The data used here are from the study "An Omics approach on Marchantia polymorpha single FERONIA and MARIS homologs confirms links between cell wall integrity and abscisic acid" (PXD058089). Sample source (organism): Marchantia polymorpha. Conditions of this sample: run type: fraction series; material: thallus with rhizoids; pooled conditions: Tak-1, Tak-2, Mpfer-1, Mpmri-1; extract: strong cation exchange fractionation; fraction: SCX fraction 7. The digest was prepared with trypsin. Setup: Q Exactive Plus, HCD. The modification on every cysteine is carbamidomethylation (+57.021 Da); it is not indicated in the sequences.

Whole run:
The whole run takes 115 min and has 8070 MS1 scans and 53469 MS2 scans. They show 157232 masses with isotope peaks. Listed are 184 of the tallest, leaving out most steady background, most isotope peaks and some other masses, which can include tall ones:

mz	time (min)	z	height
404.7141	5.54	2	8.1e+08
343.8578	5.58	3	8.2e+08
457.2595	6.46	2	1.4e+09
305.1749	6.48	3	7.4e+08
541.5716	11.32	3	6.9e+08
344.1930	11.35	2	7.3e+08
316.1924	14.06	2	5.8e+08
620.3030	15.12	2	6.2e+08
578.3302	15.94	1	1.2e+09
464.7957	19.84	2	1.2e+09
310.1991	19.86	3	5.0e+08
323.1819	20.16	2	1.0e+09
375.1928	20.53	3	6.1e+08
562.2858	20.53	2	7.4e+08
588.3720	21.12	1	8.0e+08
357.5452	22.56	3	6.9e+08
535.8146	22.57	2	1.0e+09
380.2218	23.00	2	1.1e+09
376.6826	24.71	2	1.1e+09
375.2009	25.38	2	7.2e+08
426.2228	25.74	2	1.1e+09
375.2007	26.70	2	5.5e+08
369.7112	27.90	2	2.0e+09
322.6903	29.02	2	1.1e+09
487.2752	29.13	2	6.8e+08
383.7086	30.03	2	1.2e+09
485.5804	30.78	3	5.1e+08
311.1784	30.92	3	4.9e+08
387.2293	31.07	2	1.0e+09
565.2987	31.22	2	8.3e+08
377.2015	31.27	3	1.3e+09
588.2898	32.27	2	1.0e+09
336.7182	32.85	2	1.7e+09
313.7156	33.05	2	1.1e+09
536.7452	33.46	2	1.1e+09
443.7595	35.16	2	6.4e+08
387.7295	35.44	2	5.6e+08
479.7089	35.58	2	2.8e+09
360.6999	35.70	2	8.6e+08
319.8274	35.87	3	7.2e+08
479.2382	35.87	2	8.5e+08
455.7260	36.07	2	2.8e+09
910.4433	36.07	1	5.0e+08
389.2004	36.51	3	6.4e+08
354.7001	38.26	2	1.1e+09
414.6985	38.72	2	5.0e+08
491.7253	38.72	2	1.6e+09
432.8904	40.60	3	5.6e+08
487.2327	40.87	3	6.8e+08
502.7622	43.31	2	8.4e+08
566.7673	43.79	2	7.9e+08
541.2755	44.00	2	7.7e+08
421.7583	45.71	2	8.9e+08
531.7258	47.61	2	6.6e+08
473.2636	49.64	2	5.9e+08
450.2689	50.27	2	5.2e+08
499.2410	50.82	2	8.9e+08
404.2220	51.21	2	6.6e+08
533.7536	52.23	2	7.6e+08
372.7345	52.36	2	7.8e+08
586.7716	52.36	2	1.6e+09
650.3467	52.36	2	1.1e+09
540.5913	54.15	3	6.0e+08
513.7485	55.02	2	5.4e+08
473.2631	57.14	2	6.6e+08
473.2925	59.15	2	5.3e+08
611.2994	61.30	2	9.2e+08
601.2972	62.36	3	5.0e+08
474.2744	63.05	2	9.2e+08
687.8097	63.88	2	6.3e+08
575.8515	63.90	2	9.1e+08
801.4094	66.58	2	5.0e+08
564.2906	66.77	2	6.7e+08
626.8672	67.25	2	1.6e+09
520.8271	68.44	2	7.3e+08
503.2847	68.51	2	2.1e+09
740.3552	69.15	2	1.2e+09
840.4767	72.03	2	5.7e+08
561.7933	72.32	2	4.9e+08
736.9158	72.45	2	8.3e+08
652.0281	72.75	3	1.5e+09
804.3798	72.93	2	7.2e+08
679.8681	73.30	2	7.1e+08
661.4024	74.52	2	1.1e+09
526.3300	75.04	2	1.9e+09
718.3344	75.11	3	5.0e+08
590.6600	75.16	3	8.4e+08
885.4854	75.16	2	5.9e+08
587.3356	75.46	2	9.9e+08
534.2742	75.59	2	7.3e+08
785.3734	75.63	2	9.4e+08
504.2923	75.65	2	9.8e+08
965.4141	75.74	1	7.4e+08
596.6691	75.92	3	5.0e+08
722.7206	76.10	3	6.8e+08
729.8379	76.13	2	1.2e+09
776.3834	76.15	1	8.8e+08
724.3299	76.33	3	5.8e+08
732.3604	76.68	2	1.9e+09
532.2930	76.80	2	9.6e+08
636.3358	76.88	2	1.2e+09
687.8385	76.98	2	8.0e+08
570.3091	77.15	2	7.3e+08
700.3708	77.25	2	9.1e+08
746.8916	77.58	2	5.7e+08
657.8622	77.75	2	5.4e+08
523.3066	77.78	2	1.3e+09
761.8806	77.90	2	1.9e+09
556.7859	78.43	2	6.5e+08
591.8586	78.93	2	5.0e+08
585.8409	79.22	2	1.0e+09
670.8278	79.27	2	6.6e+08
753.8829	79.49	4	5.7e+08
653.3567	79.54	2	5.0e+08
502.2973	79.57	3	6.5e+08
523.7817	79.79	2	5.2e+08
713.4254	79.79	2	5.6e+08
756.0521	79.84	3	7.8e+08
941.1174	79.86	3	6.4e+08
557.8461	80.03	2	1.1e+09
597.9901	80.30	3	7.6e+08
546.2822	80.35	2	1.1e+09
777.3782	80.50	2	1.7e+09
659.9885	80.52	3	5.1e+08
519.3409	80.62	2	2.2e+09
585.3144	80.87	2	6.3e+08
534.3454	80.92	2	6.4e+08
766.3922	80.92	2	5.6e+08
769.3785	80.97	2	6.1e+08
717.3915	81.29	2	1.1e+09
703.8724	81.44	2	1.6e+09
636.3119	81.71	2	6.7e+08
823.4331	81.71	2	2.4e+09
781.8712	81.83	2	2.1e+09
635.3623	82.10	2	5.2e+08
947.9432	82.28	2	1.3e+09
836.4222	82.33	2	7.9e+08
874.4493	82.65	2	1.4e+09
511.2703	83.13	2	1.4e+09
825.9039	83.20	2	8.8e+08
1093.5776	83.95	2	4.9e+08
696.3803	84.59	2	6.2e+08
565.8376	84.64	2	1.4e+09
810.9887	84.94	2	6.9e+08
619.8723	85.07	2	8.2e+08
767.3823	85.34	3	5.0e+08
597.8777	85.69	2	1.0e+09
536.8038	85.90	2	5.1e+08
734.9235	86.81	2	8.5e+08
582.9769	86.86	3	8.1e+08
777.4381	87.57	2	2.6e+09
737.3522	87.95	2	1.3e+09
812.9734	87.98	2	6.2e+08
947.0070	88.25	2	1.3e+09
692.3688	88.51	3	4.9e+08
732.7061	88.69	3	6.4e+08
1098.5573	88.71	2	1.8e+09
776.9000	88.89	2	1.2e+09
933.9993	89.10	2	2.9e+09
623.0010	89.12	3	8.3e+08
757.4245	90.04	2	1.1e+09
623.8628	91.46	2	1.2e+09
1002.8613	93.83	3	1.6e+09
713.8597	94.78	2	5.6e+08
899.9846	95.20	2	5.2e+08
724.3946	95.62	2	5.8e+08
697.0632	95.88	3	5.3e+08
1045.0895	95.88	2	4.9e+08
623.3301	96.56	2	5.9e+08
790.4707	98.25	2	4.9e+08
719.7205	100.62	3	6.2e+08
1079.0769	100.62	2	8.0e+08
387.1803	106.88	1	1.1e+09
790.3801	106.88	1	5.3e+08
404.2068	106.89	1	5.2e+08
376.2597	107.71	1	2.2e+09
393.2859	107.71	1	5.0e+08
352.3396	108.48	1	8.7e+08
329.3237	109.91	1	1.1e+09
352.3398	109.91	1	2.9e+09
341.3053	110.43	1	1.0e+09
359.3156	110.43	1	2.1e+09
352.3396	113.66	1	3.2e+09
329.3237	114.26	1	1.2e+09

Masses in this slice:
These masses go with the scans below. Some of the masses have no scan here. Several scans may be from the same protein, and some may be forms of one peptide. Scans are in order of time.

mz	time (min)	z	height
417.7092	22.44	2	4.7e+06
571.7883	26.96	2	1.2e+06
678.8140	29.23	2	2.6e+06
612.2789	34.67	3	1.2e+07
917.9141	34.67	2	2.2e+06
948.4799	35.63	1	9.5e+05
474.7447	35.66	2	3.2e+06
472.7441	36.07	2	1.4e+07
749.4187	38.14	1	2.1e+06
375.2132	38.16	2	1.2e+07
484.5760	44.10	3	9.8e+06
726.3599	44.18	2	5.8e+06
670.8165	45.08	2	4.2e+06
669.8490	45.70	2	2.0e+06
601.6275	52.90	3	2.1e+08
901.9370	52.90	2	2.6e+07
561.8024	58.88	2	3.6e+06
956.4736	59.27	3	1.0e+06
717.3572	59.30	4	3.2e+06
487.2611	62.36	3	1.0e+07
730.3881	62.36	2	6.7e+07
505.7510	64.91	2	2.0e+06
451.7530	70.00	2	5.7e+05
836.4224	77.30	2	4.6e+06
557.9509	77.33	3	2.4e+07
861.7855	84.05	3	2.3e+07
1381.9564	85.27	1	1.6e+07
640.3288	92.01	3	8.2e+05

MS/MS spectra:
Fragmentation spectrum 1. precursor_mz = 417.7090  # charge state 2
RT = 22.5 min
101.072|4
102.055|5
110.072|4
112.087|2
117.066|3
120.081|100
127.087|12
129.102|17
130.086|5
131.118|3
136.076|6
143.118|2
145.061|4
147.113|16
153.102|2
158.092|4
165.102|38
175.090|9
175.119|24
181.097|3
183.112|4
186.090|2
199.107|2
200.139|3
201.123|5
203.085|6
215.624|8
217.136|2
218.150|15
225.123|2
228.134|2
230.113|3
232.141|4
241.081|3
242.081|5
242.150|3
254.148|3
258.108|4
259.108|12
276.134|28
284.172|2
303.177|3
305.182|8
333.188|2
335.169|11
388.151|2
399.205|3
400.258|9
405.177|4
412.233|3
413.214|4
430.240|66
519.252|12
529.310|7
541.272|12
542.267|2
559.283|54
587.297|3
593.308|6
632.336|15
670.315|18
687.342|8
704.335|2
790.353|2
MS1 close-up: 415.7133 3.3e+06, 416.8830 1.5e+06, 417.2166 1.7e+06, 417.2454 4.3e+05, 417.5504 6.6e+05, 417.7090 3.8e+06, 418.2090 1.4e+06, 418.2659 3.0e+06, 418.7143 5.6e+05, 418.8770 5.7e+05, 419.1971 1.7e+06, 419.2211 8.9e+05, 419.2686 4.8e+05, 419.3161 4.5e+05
Best candidate: FQEPTGR
Probability correct: 99%
Labelled peaks: [(175.12, "y1"), (232.14, "y2"), (333.19, "y3"), (430.24, "y4"), (215.62, "y4++"), (559.28, "y5"), (687.34, "y6"), (276.13, "b2"), (405.18, "b3"), (158.09, "y1-NH3"), (412.23, "y4-H2O"), (413.21, "y4-NH3"), (541.27, "y5-H2O"), (670.32, "y6-NH3"), (335.17, "y6-H2O++"), (259.11, "b2-NH3"), (388.15, "b3-NH3"), (181.10, "int(PT-H2O)"), (199.11, "int(PT)"), (230.11, "int(QE-CO)"), (258.11, "int(QE)"), (101.07, "Imm-Q"), (102.06, "Imm-E"), (112.09, "Imm-R-NH3"), (120.08, "Imm-F")]

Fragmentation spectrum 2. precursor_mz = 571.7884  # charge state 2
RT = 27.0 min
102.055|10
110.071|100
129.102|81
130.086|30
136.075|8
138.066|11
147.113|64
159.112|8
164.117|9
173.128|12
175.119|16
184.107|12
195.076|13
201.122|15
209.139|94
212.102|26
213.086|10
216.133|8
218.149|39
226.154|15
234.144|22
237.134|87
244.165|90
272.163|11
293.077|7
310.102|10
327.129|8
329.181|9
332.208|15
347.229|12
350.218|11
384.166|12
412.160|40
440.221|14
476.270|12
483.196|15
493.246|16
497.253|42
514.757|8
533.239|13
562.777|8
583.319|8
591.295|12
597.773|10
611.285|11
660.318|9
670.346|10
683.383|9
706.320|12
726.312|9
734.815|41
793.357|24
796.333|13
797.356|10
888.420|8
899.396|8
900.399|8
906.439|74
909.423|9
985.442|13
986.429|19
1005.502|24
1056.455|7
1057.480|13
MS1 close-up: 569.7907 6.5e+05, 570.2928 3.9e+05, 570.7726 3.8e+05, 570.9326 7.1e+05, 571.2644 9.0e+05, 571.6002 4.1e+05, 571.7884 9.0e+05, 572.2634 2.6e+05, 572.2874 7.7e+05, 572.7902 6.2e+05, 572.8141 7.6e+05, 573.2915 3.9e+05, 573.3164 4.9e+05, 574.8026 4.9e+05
Best candidate: HVNASM[Oxidation]RPSK
Probability correct: 30%
Labelled peaks: [(147.11, "y1"), (234.14, "y2"), (906.44, "y8"), (1005.50, "y9"), (237.13, "b2"), (909.42, "b8"), (129.10, "y1-H2O"), (130.09, "y1-NH3"), (216.13, "y2-H2O"), (888.42, "y8-H2O"), (209.14, "a2"), (562.78, "precursor-H2O++"), (110.07, "Imm-H")]

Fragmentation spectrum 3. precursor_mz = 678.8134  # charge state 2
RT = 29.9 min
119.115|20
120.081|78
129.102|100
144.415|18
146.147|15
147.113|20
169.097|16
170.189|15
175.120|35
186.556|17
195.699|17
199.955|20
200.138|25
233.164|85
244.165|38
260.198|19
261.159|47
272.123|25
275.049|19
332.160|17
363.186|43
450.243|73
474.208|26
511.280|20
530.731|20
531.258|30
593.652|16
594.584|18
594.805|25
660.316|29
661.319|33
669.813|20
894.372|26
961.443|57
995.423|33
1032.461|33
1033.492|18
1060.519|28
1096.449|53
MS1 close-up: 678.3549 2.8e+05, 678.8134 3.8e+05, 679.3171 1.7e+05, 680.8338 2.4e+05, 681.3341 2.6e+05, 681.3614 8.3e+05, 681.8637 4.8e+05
Best candidate: FLTTSM[Oxidation]EQNNR
Probability correct: 99%
Labelled peaks: [(175.12, "y1"), (531.26, "y4"), (660.32, "y5"), (894.37, "y7"), (995.42, "y8"), (1096.45, "y9"), (261.16, "b2"), (233.16, "a2"), (669.81, "precursor-H2O++"), (120.08, "Imm-F")]

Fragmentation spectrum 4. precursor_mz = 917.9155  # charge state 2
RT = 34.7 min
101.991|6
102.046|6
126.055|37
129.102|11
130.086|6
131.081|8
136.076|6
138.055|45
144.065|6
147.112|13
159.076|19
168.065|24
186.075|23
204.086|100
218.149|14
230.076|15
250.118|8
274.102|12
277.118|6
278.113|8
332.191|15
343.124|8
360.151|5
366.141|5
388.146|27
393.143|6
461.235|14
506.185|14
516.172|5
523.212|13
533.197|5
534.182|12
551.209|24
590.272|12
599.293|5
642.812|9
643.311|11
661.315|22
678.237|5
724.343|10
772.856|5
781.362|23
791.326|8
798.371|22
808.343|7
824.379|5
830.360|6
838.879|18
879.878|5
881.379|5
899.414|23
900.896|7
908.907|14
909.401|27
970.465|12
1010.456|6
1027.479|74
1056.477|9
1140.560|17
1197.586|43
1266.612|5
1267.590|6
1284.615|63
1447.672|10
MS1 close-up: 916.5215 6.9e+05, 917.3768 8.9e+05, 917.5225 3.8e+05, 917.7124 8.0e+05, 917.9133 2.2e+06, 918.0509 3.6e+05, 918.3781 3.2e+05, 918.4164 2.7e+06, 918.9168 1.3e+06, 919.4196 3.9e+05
Best candidate: SADNYSGLGATHAEENAK
Probability correct: 99%
Labelled peaks: [(147.11, "y1"), (218.15, "y2"), (332.19, "y3"), (461.24, "y4"), (590.27, "y5"), (661.32, "y6"), (798.37, "y7"), (899.41, "y8"), (970.47, "y9"), (1027.48, "y10"), (1140.56, "y11"), (1197.59, "y12"), (599.29, "y12++"), (1284.62, "y13"), (642.81, "y13++"), (1447.67, "y14"), (724.34, "y14++"), (781.36, "y15++"), (838.88, "y16++"), (159.08, "b2"), (274.10, "b3"), (388.15, "b4"), (551.21, "b5"), (808.34, "b8"), (129.10, "y1-H2O"), (130.09, "y1-NH3"), (1010.46, "y10-NH3"), (1266.61, "y13-H2O"), (1267.59, "y13-NH3"), (772.86, "y15-NH3++"), (830.36, "y16-NH3++"), (533.20, "b5-H2O"), (534.18, "b5-NH3"), (678.24, "b7-NH3"), (791.33, "b8-NH3"), (131.08, "a2"), (360.15, "a4"), (523.21, "a5"), (908.91, "precursor-H2O++"), (909.40, "precursor-NH3++"), (230.08, "int(DN)"), (250.12, "int(NY-CO)"), (278.11, "int(NY)"), (393.14, "int(DNY)"), (136.08, "Imm-Y"), (643.31, "y13++ isotope")]

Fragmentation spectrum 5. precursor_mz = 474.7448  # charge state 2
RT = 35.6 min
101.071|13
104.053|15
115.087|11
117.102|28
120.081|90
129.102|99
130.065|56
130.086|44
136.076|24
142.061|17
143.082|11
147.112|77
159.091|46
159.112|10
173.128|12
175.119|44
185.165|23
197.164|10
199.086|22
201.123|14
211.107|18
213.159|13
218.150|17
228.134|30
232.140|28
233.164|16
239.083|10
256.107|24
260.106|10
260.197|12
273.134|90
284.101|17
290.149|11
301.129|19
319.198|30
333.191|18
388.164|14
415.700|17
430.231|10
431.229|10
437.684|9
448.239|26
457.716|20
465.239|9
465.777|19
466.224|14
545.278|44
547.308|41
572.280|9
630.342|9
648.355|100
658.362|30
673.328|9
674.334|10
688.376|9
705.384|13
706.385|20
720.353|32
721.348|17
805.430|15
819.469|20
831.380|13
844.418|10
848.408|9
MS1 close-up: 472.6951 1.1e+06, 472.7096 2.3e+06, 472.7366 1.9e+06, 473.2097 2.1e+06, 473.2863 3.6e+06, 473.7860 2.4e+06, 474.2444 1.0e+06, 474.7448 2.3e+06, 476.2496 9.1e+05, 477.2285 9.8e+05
Best candidate: NWTVETAK
Probability correct: 99%
Labelled peaks: [(147.11, "y1"), (218.15, "y2"), (319.20, "y3"), (448.24, "y4"), (547.31, "y5"), (648.36, "y6"), (301.13, "b2"), (129.10, "y1-H2O"), (130.09, "y1-NH3"), (201.12, "y2-NH3"), (430.23, "y4-H2O"), (630.34, "y6-H2O"), (284.10, "b2-NH3"), (273.13, "a2"), (466.22, "precursor-NH3++"), (159.09, "Imm-W")]

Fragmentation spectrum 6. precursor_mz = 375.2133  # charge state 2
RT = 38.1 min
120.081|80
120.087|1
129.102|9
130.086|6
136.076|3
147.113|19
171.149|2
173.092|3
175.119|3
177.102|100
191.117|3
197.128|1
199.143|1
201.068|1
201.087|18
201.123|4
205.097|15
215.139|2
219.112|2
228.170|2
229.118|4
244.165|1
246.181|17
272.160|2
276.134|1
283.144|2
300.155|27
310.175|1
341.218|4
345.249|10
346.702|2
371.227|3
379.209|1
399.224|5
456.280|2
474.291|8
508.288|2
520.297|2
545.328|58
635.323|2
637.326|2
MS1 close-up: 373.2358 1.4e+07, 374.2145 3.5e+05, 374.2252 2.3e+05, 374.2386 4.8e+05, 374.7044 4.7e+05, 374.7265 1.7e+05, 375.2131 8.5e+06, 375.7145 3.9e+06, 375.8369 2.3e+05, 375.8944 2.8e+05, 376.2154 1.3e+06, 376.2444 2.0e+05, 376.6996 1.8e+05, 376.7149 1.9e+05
Best candidate: GFAEVVK
Probability correct: 99%
Labelled peaks: [(147.11, "y1"), (246.18, "y2"), (345.25, "y3"), (474.29, "y4"), (545.33, "y5"), (346.70, "y6++"), (205.10, "b2"), (276.13, "b3"), (129.10, "y1-H2O"), (130.09, "y1-NH3"), (228.17, "y2-H2O"), (456.28, "y4-H2O"), (177.10, "a2"), (171.15, "int(VV-CO)"), (173.09, "int(AE-CO)"), (191.12, "int(FA-CO)"), (199.14, "int(VV)"), (201.09, "int(AE)"), (201.12, "int(EV-CO)"), (219.11, "int(FA)"), (229.12, "int(EV)"), (300.16, "int(AEV)"), (399.22, "int(AEVV)"), (120.08, "Imm-F")]

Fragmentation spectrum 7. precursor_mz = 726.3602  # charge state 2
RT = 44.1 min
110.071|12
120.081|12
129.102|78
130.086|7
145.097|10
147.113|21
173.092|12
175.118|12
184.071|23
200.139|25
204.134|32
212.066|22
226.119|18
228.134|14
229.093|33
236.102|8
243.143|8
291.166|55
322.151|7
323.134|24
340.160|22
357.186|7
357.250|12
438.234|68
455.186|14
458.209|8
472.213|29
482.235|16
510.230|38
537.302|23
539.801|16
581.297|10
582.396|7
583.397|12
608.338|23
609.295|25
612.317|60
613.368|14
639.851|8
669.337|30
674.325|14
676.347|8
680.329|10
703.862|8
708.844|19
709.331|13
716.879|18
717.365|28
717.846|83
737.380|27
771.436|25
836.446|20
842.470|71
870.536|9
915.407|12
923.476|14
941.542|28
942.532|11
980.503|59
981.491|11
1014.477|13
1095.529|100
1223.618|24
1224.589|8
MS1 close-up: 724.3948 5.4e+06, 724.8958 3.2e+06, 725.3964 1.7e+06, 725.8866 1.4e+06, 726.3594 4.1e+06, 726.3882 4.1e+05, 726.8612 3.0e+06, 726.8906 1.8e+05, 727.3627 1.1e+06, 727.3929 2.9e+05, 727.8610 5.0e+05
Best candidate: NNKDGSVEAVFSGK
Probability correct: 99%
Labelled peaks: [(147.11, "y1"), (204.13, "y2"), (291.17, "y3"), (438.23, "y4"), (537.30, "y5"), (608.34, "y6"), (737.38, "y7"), (836.45, "y8"), (923.48, "y9"), (980.50, "y10"), (1095.53, "y11"), (1223.62, "y12"), (612.32, "y12++"), (669.34, "y13++"), (229.09, "b2"), (357.19, "b3"), (472.21, "b4"), (915.41, "b9"), (458.21, "b9++"), (1014.48, "b10"), (129.10, "y1-H2O"), (130.09, "y1-NH3"), (482.24, "y10-NH3++"), (212.07, "b2-NH3"), (340.16, "b3-NH3"), (455.19, "b4-NH3"), (717.85, "precursor-NH3++"), (243.14, "int(NK)"), (120.08, "Imm-F")]
Looks chimeric with: VASDHVAGTPEVLR/2 at m/z 725.89, with y1 175.12, b5 510.23, b6 609.30, y5 613.37, y7 771.44, y8 842.47, y9 941.54

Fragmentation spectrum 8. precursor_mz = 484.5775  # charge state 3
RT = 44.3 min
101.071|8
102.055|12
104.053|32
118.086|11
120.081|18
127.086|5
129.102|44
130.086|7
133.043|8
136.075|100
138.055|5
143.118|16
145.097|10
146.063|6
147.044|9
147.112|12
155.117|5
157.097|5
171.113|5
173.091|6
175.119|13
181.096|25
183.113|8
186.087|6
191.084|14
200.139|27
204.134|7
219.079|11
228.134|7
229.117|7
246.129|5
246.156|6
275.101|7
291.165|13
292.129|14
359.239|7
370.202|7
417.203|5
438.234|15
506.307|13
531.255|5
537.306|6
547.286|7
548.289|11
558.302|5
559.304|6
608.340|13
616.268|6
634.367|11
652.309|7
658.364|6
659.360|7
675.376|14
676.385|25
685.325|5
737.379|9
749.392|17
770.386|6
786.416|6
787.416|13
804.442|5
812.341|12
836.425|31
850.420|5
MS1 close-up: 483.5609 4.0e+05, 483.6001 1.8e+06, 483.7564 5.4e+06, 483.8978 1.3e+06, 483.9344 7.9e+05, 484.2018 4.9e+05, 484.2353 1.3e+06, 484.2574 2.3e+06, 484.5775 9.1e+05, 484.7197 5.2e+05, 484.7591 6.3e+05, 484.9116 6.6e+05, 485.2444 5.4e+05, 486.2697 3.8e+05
Same neutral mass as scan 7, in a different charge state and at about the same time. Shared peaks include scan 7's y1, y2, y3, y4, y5, y6 and y7.
Best candidate: NNKDGSVEAVFSGK
Probability correct: 90%
Labelled peaks: [(147.11, "y1"), (204.13, "y2"), (291.17, "y3"), (438.23, "y4"), (537.31, "y5"), (608.34, "y6"), (737.38, "y7"), (616.27, "b6"), (129.10, "y1-H2O"), (130.09, "y1-NH3"), (102.06, "Imm-E"), (120.08, "Imm-F")]
Looks chimeric with: MSDQFIAR/2 at m/z 484.24, with y1 175.12, b2 219.08, y2 246.16, y3 359.24, y4 506.31, y5 634.37, y6 749.39, y7 836.43

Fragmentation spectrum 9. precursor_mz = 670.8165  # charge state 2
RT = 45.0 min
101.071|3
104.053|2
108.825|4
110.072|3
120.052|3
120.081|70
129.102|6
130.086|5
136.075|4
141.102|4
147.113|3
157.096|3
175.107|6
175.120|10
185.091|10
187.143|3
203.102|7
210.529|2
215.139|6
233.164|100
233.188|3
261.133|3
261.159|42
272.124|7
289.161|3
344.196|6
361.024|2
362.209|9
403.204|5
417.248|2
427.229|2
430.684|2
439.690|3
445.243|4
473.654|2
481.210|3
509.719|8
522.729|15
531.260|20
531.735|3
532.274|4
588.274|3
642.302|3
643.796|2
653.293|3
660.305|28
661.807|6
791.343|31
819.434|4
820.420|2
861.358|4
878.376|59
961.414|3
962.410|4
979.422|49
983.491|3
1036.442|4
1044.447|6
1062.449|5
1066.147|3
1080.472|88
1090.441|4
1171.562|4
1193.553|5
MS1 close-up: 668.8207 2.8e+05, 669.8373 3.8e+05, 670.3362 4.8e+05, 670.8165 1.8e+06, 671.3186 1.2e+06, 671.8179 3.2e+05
Compared with scan 3, this peptide measures about 15.99 Da lighter. Recurring here: scan 3's b2, y1, y4 and y5. Shifted by that mass: that scan's y7 to 878.38, y8 to 979.42, y9 to 1080.47.
Best candidate: FLTTSMEQNNR
Probability correct: 99%
Labelled peaks: [(175.12, "y1"), (289.16, "y2"), (403.20, "y3"), (531.26, "y4"), (660.31, "y5"), (791.34, "y6"), (878.38, "y7"), (439.69, "y7++"), (979.42, "y8"), (1080.47, "y9"), (1193.55, "y10"), (261.16, "b2"), (362.21, "b3"), (861.36, "y7-NH3"), (430.68, "y7-H2O++"), (961.41, "y8-H2O"), (481.21, "y8-H2O++"), (531.74, "y9-H2O++"), (588.27, "y10-H2O++"), (344.20, "b3-H2O"), (445.24, "b4-H2O"), (532.27, "b5-H2O"), (233.16, "a2"), (661.81, "precursor-H2O++"), (175.11, "int(TT-CO)"), (185.09, "int(TT-H2O)"), (187.14, "int(LT-CO)"), (203.10, "int(TT)"), (215.14, "int(LT)"), (101.07, "Imm-Q"), (104.05, "Imm-M"), (120.08, "Imm-F")]

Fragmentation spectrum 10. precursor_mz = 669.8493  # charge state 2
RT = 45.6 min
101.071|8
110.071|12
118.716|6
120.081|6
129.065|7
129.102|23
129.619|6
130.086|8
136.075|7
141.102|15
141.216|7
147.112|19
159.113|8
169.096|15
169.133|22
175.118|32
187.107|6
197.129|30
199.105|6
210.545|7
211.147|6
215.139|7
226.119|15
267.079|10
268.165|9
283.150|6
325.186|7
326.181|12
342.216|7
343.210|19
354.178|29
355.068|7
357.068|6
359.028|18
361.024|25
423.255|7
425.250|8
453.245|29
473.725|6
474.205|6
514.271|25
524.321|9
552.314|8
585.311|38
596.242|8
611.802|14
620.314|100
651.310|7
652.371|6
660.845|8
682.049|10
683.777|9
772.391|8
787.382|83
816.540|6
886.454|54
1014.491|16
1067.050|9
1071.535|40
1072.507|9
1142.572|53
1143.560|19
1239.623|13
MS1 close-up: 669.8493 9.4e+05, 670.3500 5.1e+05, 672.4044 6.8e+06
Best candidate: VPAGQVW[Oxidation]AGNPAR
Probability correct: 90%
Labelled peaks: [(175.12, "y1"), (343.21, "y3"), (514.27, "y5"), (585.31, "y6"), (787.38, "y7"), (886.45, "y8"), (1071.54, "y10"), (1142.57, "y11"), (1239.62, "y12"), (620.31, "y12++"), (197.13, "b2"), (268.17, "b3"), (325.19, "b4"), (453.25, "b5"), (552.31, "b6"), (326.18, "y3-NH3"), (611.80, "y12-NH3++"), (169.13, "a2"), (425.25, "a5"), (524.32, "a6"), (660.85, "precursor-H2O++"), (129.07, "int(AG)"), (141.10, "int(PA-CO)"), (169.10, "int(PA)"), (226.12, "int(PAG)"), (354.18, "int(PAGQ)"), (101.07, "Imm-Q")]

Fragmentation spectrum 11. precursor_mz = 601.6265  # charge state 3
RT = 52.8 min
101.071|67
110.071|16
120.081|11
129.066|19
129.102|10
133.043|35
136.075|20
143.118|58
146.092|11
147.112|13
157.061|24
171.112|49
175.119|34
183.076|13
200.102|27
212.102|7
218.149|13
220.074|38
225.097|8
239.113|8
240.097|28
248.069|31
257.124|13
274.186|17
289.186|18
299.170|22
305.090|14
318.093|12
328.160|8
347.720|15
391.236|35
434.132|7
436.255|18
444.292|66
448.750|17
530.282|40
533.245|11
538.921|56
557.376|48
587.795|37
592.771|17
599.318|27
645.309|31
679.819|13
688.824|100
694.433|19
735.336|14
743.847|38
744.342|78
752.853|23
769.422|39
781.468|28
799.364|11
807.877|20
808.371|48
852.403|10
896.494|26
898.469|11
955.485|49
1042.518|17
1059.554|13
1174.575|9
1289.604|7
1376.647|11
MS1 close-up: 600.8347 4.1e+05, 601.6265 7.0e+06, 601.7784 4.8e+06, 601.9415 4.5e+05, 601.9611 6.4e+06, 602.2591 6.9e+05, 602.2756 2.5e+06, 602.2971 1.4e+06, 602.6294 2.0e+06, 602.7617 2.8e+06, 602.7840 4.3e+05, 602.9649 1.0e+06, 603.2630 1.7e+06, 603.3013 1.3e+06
Best candidate: VAQQSDDYDSHLGIVR
Probability correct: 99%
Labelled peaks: [(175.12, "y1"), (274.19, "y2"), (444.29, "y4"), (557.38, "y5"), (694.43, "y6"), (347.72, "y6++"), (781.47, "y7"), (391.24, "y7++"), (896.49, "y8"), (448.75, "y8++"), (1059.55, "y9"), (530.28, "y9++"), (1174.58, "y10"), (587.80, "y10++"), (1289.60, "y11"), (645.31, "y11++"), (1376.65, "y12"), (688.82, "y12++"), (752.85, "y13++"), (852.40, "y15++"), (171.11, "b2"), (299.17, "b3"), (679.82, "y12-H2O++"), (743.85, "y13-H2O++"), (744.34, "y13-NH3++"), (807.88, "y14-H2O++"), (808.37, "y14-NH3++"), (143.12, "a2"), (200.10, "int(AQ)"), (225.10, "int(SH)"), (257.12, "int(QQ)"), (318.09, "int(SDD)"), (328.16, "int(AQQ)"), (101.07, "Imm-Q"), (110.07, "Imm-H"), (136.08, "Imm-Y")]
Looks chimeric with: CSGEGIYFAAK/2 at m/z 601.78, with y1 147.11, y2 218.15, b2 248.07, y3 289.19, b3 305.09, b4 434.13, y4 436.26, y5 599.32, y7 769.42, y8 898.47, y9 955.49, y10 1042.52

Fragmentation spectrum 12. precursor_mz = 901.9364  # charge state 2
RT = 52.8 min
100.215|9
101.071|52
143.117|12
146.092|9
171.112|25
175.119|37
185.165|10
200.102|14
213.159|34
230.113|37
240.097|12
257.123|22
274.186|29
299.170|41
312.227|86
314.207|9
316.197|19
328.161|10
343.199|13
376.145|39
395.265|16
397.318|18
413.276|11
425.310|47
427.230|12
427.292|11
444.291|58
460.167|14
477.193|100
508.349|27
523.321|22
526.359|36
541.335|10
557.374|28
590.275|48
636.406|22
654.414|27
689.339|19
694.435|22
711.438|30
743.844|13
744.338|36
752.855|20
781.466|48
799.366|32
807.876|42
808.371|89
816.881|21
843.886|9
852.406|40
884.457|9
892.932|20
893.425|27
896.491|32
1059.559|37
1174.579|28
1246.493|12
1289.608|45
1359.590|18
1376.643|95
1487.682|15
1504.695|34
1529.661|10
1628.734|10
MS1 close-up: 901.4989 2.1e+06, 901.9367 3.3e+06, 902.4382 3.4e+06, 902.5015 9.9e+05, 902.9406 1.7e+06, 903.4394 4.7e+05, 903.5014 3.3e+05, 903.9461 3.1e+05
Same neutral mass as scan 11, at another charge and at about the same time. Shared peaks include that scan's y7, y8, y9, y10, y11, y12, y13++ and y15++.
Best candidate: VAQQSDDYDSHLGIVR
Probability correct: 99%
Labelled peaks: [(175.12, "y1"), (274.19, "y2"), (444.29, "y4"), (557.37, "y5"), (694.44, "y6"), (781.47, "y7"), (896.49, "y8"), (1059.56, "y9"), (1174.58, "y10"), (1289.61, "y11"), (1376.64, "y12"), (1504.70, "y13"), (752.86, "y13++"), (816.88, "y14++"), (852.41, "y15++"), (171.11, "b2"), (299.17, "b3"), (427.23, "b4"), (1246.49, "b11"), (1359.59, "b12"), (1628.73, "b15"), (1487.68, "y13-NH3"), (743.84, "y13-H2O++"), (744.34, "y13-NH3++"), (807.88, "y14-H2O++"), (808.37, "y14-NH3++"), (843.89, "y15-NH3++"), (143.12, "a2"), (892.93, "precursor-H2O++"), (893.43, "precursor-NH3++"), (185.17, "int(IV-CO)"), (200.10, "int(AQ)"), (213.16, "int(IV)"), (257.12, "int(QQ)"), (328.16, "int(AQQ)"), (101.07, "Imm-Q")]

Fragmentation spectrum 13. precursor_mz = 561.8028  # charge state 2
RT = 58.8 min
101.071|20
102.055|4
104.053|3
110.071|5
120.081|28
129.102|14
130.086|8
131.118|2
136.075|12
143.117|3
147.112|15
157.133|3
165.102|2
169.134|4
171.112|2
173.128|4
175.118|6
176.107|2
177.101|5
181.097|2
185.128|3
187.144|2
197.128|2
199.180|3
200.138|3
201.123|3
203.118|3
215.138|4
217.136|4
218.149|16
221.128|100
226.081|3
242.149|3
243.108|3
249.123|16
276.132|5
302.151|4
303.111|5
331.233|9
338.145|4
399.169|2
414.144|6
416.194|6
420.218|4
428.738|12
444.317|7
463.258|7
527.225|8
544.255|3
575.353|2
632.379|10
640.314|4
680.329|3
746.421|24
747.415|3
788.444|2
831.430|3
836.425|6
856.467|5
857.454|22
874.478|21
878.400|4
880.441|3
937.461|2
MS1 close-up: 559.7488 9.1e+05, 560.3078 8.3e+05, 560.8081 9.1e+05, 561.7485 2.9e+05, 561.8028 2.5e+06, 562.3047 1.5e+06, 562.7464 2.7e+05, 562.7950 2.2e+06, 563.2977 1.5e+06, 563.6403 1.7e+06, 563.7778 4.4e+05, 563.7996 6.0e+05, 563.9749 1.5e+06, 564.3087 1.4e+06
Best candidate: TFQNGMLIAK
Probability correct: 99%
Labelled peaks: [(147.11, "y1"), (218.15, "y2"), (331.23, "y3"), (444.32, "y4"), (575.35, "y5"), (632.38, "y6"), (746.42, "y7"), (874.48, "y8"), (249.12, "b2"), (129.10, "y1-H2O"), (130.09, "y1-NH3"), (200.14, "y2-H2O"), (201.12, "y2-NH3"), (857.45, "y8-NH3"), (221.13, "a2"), (157.13, "int(IA-CO)"), (185.13, "int(IA)"), (243.11, "int(QN)"), (276.13, "int(FQ)"), (302.15, "int(GML)"), (303.11, "int(NGM)"), (416.19, "int(NGML)"), (101.07, "Imm-Q"), (104.05, "Imm-M"), (120.08, "Imm-F")]

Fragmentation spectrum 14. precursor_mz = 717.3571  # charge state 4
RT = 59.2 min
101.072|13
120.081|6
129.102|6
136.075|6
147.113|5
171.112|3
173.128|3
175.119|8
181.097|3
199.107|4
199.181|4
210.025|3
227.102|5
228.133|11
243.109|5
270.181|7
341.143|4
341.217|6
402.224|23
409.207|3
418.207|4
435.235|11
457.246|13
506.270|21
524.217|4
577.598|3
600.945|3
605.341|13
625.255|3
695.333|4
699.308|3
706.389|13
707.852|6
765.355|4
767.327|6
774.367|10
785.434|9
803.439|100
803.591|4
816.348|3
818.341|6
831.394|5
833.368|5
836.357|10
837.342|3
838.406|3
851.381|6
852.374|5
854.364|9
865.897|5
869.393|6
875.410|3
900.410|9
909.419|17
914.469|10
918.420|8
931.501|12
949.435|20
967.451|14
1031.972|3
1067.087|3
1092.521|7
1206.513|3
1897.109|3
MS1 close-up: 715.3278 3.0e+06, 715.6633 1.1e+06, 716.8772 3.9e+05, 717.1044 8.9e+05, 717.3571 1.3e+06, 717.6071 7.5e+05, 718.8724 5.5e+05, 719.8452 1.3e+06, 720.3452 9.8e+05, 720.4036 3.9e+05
Best candidate: EADAHTAASLPKEPENSSVQPTVAPYR at M+1
Probability correct: 99%
Labelled peaks: [(175.12, "y1"), (435.24, "y3"), (506.27, "y4"), (605.34, "y5"), (706.39, "y6"), (803.44, "y7"), (402.22, "y7++"), (931.50, "y8"), (524.22, "b5"), (625.26, "b6"), (767.33, "b8"), (854.36, "b9"), (967.45, "b10"), (774.37, "b15++"), (831.39, "b16++"), (918.42, "b18++"), (1031.97, "b20++"), (418.21, "y3-NH3"), (785.43, "y7-H2O"), (914.47, "y8-NH3"), (457.25, "y8-H2O++"), (836.36, "b9-H2O"), (949.44, "b10-H2O"), (765.36, "b15-H2O++"), (865.90, "b17-H2O++"), (909.42, "b18-H2O++"), (171.11, "int(VA)"), (181.10, "int(PT-H2O)"), (199.11, "int(PT)"), (227.10, "int(EP)"), (228.13, "int(VQ)"), (341.14, "int(PEN)"), (695.33, "int(PKEPEN)"), (101.07, "Imm-Q"), (136.08, "Imm-Y")]

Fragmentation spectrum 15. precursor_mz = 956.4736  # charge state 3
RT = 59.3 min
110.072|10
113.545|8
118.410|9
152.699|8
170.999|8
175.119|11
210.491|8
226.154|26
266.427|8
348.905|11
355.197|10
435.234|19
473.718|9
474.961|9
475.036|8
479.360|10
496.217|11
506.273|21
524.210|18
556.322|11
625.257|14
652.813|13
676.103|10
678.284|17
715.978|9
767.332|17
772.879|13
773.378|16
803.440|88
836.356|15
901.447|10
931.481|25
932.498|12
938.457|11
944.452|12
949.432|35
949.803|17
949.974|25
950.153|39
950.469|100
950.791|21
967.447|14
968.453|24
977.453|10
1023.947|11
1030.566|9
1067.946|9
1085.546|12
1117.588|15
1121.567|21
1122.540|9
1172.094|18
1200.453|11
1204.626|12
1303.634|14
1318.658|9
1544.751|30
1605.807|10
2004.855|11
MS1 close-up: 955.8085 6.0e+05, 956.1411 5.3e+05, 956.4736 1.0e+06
Best candidate: EADAHTAASLPKEPENSSVQPTVAPYR at M+2
Probability correct: 50%
Lower-ranked matches: EADAHTAASLPKEPEN[Deamidated]SSVQPTVAPYR at M+1, probability 45%
The extra dalton could be deamidation or an isotope peak.
Labelled peaks, taking the likeliest candidate: [(175.12, "y1"), (435.23, "y3"), (506.27, "y4"), (803.44, "y7"), (1030.57, "y9"), (1117.59, "y10"), (1204.63, "y11"), (1318.66, "y12"), (1544.75, "y14"), (772.88, "y14++"), (901.45, "y16++"), (949.97, "y17++"), (1085.55, "y20++"), (524.21, "b5"), (625.26, "b6"), (767.33, "b8"), (967.45, "b10"), (678.28, "b7-H2O"), (836.36, "b9-H2O"), (949.43, "b10-H2O"), (1303.63, "b13-H2O"), (652.81, "b13-NH3++"), (1122.54, "b22-NH3++"), (496.22, "a5"), (949.80, "precursor-H2O+++"), (226.15, "int(PK)"), (355.20, "int(PKE)"), (110.07, "Imm-H"), (773.38, "y14++ isotope"), (950.47, "y17++ isotope"), (968.45, "b10 isotope")]

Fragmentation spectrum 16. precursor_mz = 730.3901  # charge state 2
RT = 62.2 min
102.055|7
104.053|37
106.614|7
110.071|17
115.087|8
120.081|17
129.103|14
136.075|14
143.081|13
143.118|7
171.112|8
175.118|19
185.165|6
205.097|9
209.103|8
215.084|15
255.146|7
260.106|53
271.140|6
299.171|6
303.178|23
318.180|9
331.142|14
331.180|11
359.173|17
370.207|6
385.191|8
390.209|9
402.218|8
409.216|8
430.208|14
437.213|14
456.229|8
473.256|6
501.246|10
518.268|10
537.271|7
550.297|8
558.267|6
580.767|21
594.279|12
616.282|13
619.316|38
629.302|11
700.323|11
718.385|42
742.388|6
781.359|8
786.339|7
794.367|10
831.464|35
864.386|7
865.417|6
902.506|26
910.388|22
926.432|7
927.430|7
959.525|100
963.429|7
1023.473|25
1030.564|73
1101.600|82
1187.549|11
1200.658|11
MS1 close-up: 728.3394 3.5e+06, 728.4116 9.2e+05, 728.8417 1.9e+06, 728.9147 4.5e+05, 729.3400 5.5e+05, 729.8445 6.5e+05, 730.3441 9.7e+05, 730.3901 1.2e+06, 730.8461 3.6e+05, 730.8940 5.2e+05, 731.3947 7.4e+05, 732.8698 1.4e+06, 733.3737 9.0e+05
Best candidate: GAMVAAGALVTQNTR
Probability correct: 99%
Labelled peaks: [(175.12, "y1"), (390.21, "y3"), (518.27, "y4"), (619.32, "y5"), (718.39, "y6"), (831.46, "y7"), (902.51, "y8"), (959.53, "y9"), (1030.56, "y10"), (1101.60, "y11"), (1200.66, "y12"), (260.11, "b3"), (359.17, "b4"), (430.21, "b5"), (501.25, "b6"), (558.27, "b7"), (629.30, "b8"), (742.39, "b9"), (331.18, "a4"), (402.22, "a5"), (473.26, "a6"), (115.09, "int(AA-CO)"), (143.08, "int(AA)"), (143.12, "int(VA-CO)"), (171.11, "int(VA)"), (271.14, "int(AAGA)"), (299.17, "int(VAAG)"), (104.05, "Imm-M")]

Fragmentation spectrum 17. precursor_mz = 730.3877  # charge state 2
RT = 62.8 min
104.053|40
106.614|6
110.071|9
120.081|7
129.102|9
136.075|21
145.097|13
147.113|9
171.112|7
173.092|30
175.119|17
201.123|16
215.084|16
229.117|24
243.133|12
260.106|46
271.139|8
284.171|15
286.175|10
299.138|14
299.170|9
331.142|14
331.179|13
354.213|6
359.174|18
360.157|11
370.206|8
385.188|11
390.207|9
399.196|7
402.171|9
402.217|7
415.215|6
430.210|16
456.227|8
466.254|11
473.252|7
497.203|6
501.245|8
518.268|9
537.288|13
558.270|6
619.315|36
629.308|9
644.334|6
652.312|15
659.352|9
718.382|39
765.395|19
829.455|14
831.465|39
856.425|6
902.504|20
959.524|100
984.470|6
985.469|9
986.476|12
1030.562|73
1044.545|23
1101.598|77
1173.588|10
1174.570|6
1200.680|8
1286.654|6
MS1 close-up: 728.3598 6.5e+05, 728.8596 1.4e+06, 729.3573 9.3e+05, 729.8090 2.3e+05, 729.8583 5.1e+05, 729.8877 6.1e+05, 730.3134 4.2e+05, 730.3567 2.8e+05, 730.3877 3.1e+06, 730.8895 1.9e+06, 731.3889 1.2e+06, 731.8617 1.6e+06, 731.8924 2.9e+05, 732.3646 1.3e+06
Same precursor as scan 16. Shared peaks include scan 16's y4, y5, y6, y7, y8, y9, y10 and y11.
Best candidate: GAMVAAGALVTQNTR
Probability correct: 99%
Labelled peaks: [(175.12, "y1"), (390.21, "y3"), (518.27, "y4"), (619.32, "y5"), (718.38, "y6"), (831.47, "y7"), (902.50, "y8"), (959.52, "y9"), (1030.56, "y10"), (1101.60, "y11"), (260.11, "b3"), (359.17, "b4"), (430.21, "b5"), (501.25, "b6"), (558.27, "b7"), (629.31, "b8"), (331.18, "a4"), (402.22, "a5"), (473.25, "a6"), (171.11, "int(VA)"), (201.12, "int(VT)"), (271.14, "int(AAGA)"), (299.17, "int(VAAG)"), (104.05, "Imm-M")]

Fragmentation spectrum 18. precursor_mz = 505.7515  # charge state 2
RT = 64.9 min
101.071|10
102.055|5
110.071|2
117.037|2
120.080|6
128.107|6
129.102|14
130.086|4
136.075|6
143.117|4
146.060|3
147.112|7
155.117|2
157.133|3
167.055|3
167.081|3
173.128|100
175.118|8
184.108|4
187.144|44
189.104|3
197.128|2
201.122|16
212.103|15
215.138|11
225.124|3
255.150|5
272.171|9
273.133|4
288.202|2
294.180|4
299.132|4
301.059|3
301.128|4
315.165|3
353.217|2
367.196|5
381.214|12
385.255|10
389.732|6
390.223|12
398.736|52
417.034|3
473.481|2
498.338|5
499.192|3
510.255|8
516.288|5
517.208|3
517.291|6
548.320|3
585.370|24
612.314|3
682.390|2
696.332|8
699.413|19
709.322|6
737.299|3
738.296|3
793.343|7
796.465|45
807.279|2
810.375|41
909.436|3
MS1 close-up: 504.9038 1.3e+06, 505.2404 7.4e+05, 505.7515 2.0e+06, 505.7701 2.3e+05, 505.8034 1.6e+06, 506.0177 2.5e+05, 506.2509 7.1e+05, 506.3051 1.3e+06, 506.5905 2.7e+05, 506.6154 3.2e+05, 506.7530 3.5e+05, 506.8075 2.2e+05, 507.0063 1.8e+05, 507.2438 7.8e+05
Best candidate: TVNWESFK
Probability correct: 99%
Labelled peaks: [(147.11, "y1"), (294.18, "y2"), (381.21, "y3"), (510.26, "y4"), (696.33, "y5"), (810.38, "y6"), (909.44, "y7"), (201.12, "b2"), (315.17, "b3"), (129.10, "y1-H2O"), (130.09, "y1-NH3"), (793.34, "y6-NH3"), (173.13, "a2"), (102.06, "Imm-E"), (120.08, "Imm-F")]
Looks chimeric with: TLPNSIIPR/2 at m/z 505.80, with y1 175.12, b2 215.14, y2 272.17, y3 385.26, y4 498.34, y5 585.37, y6 699.41, y7 796.47

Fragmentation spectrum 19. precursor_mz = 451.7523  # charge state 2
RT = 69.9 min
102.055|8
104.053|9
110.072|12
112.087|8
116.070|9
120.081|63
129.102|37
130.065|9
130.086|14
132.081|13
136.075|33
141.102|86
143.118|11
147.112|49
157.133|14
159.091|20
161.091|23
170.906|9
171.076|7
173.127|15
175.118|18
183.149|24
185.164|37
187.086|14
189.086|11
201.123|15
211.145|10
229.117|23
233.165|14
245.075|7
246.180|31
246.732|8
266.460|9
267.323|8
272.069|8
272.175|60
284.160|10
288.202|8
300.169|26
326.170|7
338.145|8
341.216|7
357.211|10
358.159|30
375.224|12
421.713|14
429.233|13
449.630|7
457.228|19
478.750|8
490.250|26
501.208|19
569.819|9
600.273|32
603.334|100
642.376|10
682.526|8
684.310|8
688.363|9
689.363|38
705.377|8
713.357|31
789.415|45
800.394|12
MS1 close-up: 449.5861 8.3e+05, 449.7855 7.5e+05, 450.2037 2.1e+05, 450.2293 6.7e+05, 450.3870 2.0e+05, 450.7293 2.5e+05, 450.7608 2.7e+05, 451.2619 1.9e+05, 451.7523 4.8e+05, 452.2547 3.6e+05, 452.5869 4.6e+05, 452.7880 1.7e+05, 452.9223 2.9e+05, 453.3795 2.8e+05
Best candidate: LWIDEVK
Probability correct: 99%
Labelled peaks: [(147.11, "y1"), (246.18, "y2"), (375.22, "y3"), (490.25, "y4"), (603.33, "y5"), (789.42, "y6"), (300.17, "b2"), (129.10, "y1-H2O"), (130.09, "y1-NH3"), (357.21, "y3-H2O"), (272.18, "a2"), (358.16, "int(IDE)"), (457.23, "int(IDEV)"), (102.06, "Imm-E"), (159.09, "Imm-W")]

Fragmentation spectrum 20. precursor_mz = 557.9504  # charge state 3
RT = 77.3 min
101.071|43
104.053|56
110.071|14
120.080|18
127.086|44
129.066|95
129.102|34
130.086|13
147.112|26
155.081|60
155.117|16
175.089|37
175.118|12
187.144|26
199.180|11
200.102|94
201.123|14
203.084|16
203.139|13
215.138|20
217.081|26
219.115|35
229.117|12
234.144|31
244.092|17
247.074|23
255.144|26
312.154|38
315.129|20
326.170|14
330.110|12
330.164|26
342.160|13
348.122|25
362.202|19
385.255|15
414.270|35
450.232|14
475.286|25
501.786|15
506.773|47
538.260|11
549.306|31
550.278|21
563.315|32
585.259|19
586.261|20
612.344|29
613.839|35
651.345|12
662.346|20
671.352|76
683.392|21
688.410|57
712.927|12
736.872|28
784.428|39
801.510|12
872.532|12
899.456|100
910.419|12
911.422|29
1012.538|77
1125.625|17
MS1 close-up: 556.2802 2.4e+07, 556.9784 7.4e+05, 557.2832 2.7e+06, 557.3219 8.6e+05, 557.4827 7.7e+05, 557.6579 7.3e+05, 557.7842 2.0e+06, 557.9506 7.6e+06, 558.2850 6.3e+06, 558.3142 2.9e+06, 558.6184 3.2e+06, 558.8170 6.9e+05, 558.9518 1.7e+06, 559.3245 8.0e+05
Best candidate: AGAMDTLLDTAHLQSK
Probability correct: 99%
Labelled peaks: [(147.11, "y1"), (234.14, "y2"), (362.20, "y3"), (475.29, "y4"), (612.34, "y5"), (784.43, "y7"), (899.46, "y8"), (450.23, "y8++"), (1012.54, "y9"), (506.77, "y9++"), (1125.63, "y10"), (563.32, "y10++"), (613.84, "y11++"), (671.35, "y12++"), (736.87, "y13++"), (129.07, "b2"), (200.10, "b3"), (129.10, "y1-H2O"), (130.09, "y1-NH3"), (662.35, "y12-H2O++"), (101.07, "a2"), (175.09, "int(AM-CO)"), (187.14, "int(TL-CO)"), (201.12, "int(LD-CO)"), (203.08, "int(AM)"), (215.14, "int(TL)"), (217.08, "int(DT)"), (229.12, "int(LD)"), (247.07, "int(MD)"), (312.15, "int(DTL-H2O)"), (330.11, "int(MDT-H2O)"), (330.16, "int(DTL)"), (348.12, "int(MDT)"), (104.05, "Imm-M"), (110.07, "Imm-H")]

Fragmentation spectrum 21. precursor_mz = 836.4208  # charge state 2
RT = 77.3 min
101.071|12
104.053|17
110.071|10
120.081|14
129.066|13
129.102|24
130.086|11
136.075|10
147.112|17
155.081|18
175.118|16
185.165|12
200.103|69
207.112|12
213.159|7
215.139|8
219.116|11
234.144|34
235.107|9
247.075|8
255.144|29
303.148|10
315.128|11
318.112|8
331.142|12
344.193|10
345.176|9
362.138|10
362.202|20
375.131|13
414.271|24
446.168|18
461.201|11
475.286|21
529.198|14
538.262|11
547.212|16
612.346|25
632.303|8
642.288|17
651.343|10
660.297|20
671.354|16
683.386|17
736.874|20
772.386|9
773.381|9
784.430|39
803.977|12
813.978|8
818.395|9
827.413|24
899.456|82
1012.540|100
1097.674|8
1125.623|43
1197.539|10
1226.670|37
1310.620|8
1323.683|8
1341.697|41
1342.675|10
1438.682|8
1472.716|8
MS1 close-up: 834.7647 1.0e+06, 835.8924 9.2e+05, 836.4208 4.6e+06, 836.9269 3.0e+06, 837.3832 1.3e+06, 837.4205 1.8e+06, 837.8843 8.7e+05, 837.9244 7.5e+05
Same neutral mass as scan 20, at another charge and at about the same time. Recurring here: that scan's y4, y5, y7, y8, y9, y10, y12++ and y13++.
Best candidate: AGAMDTLLDTAHLQSK
Probability correct: 99%
Labelled peaks: [(147.11, "y1"), (234.14, "y2"), (362.20, "y3"), (475.29, "y4"), (612.35, "y5"), (683.39, "y6"), (784.43, "y7"), (899.46, "y8"), (1012.54, "y9"), (1125.62, "y10"), (1226.67, "y11"), (1341.70, "y12"), (671.35, "y12++"), (1472.72, "y13"), (736.87, "y13++"), (772.39, "y14++"), (129.07, "b2"), (200.10, "b3"), (331.14, "b4"), (446.17, "b5"), (547.21, "b6"), (660.30, "b7"), (773.38, "b8"), (1197.54, "b12"), (1310.62, "b13"), (1438.68, "b14"), (129.10, "y1-H2O"), (130.09, "y1-NH3"), (344.19, "y3-H2O"), (345.18, "y3-NH3"), (1323.68, "y12-H2O"), (529.20, "b6-H2O"), (642.29, "b7-H2O"), (101.07, "a2"), (303.15, "a4"), (632.30, "a7"), (827.41, "precursor-H2O++"), (215.14, "int(TL)"), (247.08, "int(MD)"), (318.11, "int(AMD)"), (375.13, "int(GAMD)"), (461.20, "int(MDTL)"), (104.05, "Imm-M"), (110.07, "Imm-H")]

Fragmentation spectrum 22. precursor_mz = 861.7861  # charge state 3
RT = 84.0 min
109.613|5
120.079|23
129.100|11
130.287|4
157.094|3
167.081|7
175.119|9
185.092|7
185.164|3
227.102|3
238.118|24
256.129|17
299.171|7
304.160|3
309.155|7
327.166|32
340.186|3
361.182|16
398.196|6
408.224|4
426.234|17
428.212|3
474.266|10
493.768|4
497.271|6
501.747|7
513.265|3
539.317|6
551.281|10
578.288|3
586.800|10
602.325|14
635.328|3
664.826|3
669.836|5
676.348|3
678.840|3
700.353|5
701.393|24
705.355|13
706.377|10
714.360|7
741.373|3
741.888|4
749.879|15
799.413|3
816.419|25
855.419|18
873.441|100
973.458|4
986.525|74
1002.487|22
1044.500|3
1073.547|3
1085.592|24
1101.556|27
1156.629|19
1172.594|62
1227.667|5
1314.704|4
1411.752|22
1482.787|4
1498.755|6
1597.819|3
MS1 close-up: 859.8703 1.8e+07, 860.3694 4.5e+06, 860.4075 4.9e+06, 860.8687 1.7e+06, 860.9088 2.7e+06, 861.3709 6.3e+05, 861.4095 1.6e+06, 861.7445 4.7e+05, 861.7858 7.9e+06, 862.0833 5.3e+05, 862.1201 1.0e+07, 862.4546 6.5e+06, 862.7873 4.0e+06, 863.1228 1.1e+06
Best candidate: KPEISDNAFVAPSAAVIGDVQIGER
Probability correct: 99%
Labelled peaks: [(175.12, "y1"), (304.16, "y2"), (361.18, "y3"), (474.27, "y4"), (602.33, "y5"), (701.39, "y6"), (816.42, "y7"), (873.44, "y8"), (986.53, "y9"), (493.77, "y9++"), (1085.59, "y10"), (1156.63, "y11"), (1227.67, "y12"), (1314.70, "y13"), (1411.75, "y14"), (706.38, "y14++"), (1482.79, "y15"), (855.42, "b8"), (428.21, "b8++"), (1002.49, "b9"), (501.75, "b9++"), (1101.56, "b10"), (551.28, "b10++"), (1172.59, "b11"), (586.80, "b11++"), (635.33, "b12++"), (678.84, "b13++"), (714.36, "b14++"), (1498.76, "b15"), (749.88, "b15++"), (1597.82, "b16"), (799.41, "b16++"), (578.29, "b11-NH3++"), (669.84, "b13-H2O++"), (705.36, "b14-H2O++"), (741.37, "b15-NH3++"), (167.08, "int(PS-H2O)"), (185.09, "int(PS)"), (227.10, "int(PE)"), (238.12, "int(APS-H2O)"), (256.13, "int(APS)"), (299.17, "int(QIG)"), (327.17, "int(APSA)"), (340.19, "int(PEI)"), (426.23, "int(PSAAV)"), (539.32, "int(PSAAVI)"), (120.08, "Imm-F")]

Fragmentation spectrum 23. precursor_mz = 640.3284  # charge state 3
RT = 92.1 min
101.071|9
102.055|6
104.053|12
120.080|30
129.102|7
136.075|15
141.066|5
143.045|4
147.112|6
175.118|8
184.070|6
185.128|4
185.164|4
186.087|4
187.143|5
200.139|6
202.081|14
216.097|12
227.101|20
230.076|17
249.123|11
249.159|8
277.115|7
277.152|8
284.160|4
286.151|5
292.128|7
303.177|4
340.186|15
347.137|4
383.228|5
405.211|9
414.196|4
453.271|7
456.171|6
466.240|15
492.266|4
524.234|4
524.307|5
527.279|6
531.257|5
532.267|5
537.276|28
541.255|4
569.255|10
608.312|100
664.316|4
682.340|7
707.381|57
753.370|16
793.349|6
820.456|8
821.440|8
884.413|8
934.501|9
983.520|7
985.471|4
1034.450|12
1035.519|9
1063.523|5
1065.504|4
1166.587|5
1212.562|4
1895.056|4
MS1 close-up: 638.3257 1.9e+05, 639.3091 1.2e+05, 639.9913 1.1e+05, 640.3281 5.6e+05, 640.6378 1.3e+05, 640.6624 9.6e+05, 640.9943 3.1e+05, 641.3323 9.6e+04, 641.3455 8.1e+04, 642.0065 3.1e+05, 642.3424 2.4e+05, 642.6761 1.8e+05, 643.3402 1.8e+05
Best candidate: NDPEILAMTNLVAAYQR
Probability correct: 99%
Labelled peaks: [(175.12, "y1"), (303.18, "y2"), (466.24, "y3"), (537.28, "y4"), (608.31, "y5"), (707.38, "y6"), (820.46, "y7"), (934.50, "y8"), (1166.59, "y10"), (230.08, "b2"), (456.17, "b4"), (569.26, "b5"), (682.34, "b6"), (753.37, "b7"), (884.41, "b8"), (985.47, "b9"), (286.15, "y2-NH3"), (202.08, "a2"), (185.13, "int(LA)"), (216.10, "int(TN)"), (227.10, "int(PE)"), (292.13, "int(YQ)"), (340.19, "int(PEI)"), (347.14, "int(MTN)"), (405.21, "int(VAAY)"), (453.27, "int(PEIL)"), (524.31, "int(PEILA)"), (101.07, "Imm-Q"), (102.06, "Imm-E"), (104.05, "Imm-M"), (136.08, "Imm-Y")]

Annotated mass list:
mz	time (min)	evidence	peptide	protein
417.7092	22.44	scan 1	FQEPTGR	Photolyase/cryptochrome alpha/beta domain-containing protein (A0A176W3P9)
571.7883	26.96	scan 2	HVNASM[Oxidation]RPSK (only a guess)	Mannosylglycerate hydrolase MGH1-like glycoside hydrolase domain-containing protein (A0AAF6B7L3), if the peptide is right
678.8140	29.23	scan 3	FLTTSM[Oxidation]EQNNR	Armadillo repeat-containing domain-containing protein (A0A176VLV8)
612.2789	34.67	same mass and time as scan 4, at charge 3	SADNYSGLGATHAEENAK	Uncharacterized protein (A0A176VU33)
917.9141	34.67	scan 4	SADNYSGLGATHAEENAK	Uncharacterized protein (A0A176VU33)
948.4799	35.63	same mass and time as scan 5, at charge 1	NWTVETAK	acylphosphatase (A0A176WBP9)
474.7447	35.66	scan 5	NWTVETAK	acylphosphatase (A0A176WBP9)
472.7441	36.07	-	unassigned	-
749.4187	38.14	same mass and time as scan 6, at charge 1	GFAEVVK	COP9 signalosome complex subunit 2 (A0A176VM67)
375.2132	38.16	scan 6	GFAEVVK	COP9 signalosome complex subunit 2 (A0A176VM67)
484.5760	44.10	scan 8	NNKDGSVEAVFSGK	acylphosphatase (A0A176WBP9)
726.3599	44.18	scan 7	NNKDGSVEAVFSGK	acylphosphatase (A0A176WBP9)
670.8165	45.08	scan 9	FLTTSMEQNNR	Armadillo repeat-containing domain-containing protein (A0A176VLV8)
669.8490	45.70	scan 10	VPAGQVW[Oxidation]AGNPAR	Uncharacterized protein (A0A176VU33)
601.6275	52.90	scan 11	VAQQSDDYDSHLGIVR	Uncharacterized protein (A0A176VU33)
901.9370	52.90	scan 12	VAQQSDDYDSHLGIVR	Uncharacterized protein (A0A176VU33)
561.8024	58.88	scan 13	TFQNGMLIAK	Armadillo repeat-containing domain-containing protein (A0A176VLV8)
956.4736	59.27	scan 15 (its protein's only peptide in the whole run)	EADAHTAASLPKEPENSSVQPTVAPYR at M+2 (uncertain)	RNA helicase (A0A176VMW9) (rests on one peptide)
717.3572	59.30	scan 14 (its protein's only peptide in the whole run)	EADAHTAASLPKEPENSSVQPTVAPYR at M+1	RNA helicase (A0A176VMW9) (rests on one peptide)
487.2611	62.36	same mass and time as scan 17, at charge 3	GAMVAAGALVTQNTR	Uncharacterized protein (A0A176VU33)
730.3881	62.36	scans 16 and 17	GAMVAAGALVTQNTR	Uncharacterized protein (A0A176VU33)
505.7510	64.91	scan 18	TVNWESFK	Photolyase/cryptochrome alpha/beta domain-containing protein (A0A176W3P9)
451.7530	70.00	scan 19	LWIDEVK	Mannosylglycerate hydrolase MGH1-like glycoside hydrolase domain-containing protein (A0AAF6B7L3)
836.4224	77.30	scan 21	AGAMDTLLDTAHLQSK	Armadillo repeat-containing domain-containing protein (A0A176VLV8)
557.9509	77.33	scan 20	AGAMDTLLDTAHLQSK	Armadillo repeat-containing domain-containing protein (A0A176VLV8)
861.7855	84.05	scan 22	KPEISDNAFVAPSAAVIGDVQIGER	Uncharacterized protein (A0A176VU33)
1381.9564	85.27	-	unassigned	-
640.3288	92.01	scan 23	NDPEILAMTNLVAAYQR	COP9 signalosome complex subunit 2 (A0A176VM67)

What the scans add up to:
- Scans 1 and 18: 2 peptides of Photolyase/cryptochrome alpha/beta domain-containing protein (AXG93_473s1220, A0A176W3P9). These scans cover residues 216-223 and 315-321 of its 729 residues.
- Scans 3, 9, 13, 20 and 21: 3 peptides of Armadillo repeat-containing domain-containing protein (AXG93_154s2120, A0A176VLV8). These scans cover residues 268-293 and 330-340 of its 488 residues.
- Scans 4, 10, 11, 12, 16, 17 and 22: 5 peptides of Uncharacterized protein (AXG93_1052s1320, A0A176VU33). These scans cover residues 52-76, 160-187, 203-220 and 235-250 of its 268 residues.
- Scans 5, 7 and 8: 2 peptides of acylphosphatase (AXG93_424s1020, A0A176WBP9). These scans cover residues 122-129 and 139-152 of its 195 residues.
- Scans 6 and 23: 2 peptides of COP9 signalosome complex subunit 2 (AXG93_3719s1030, A0A176VM67). These scans cover residues 48-54 and 301-317 of its 440 residues.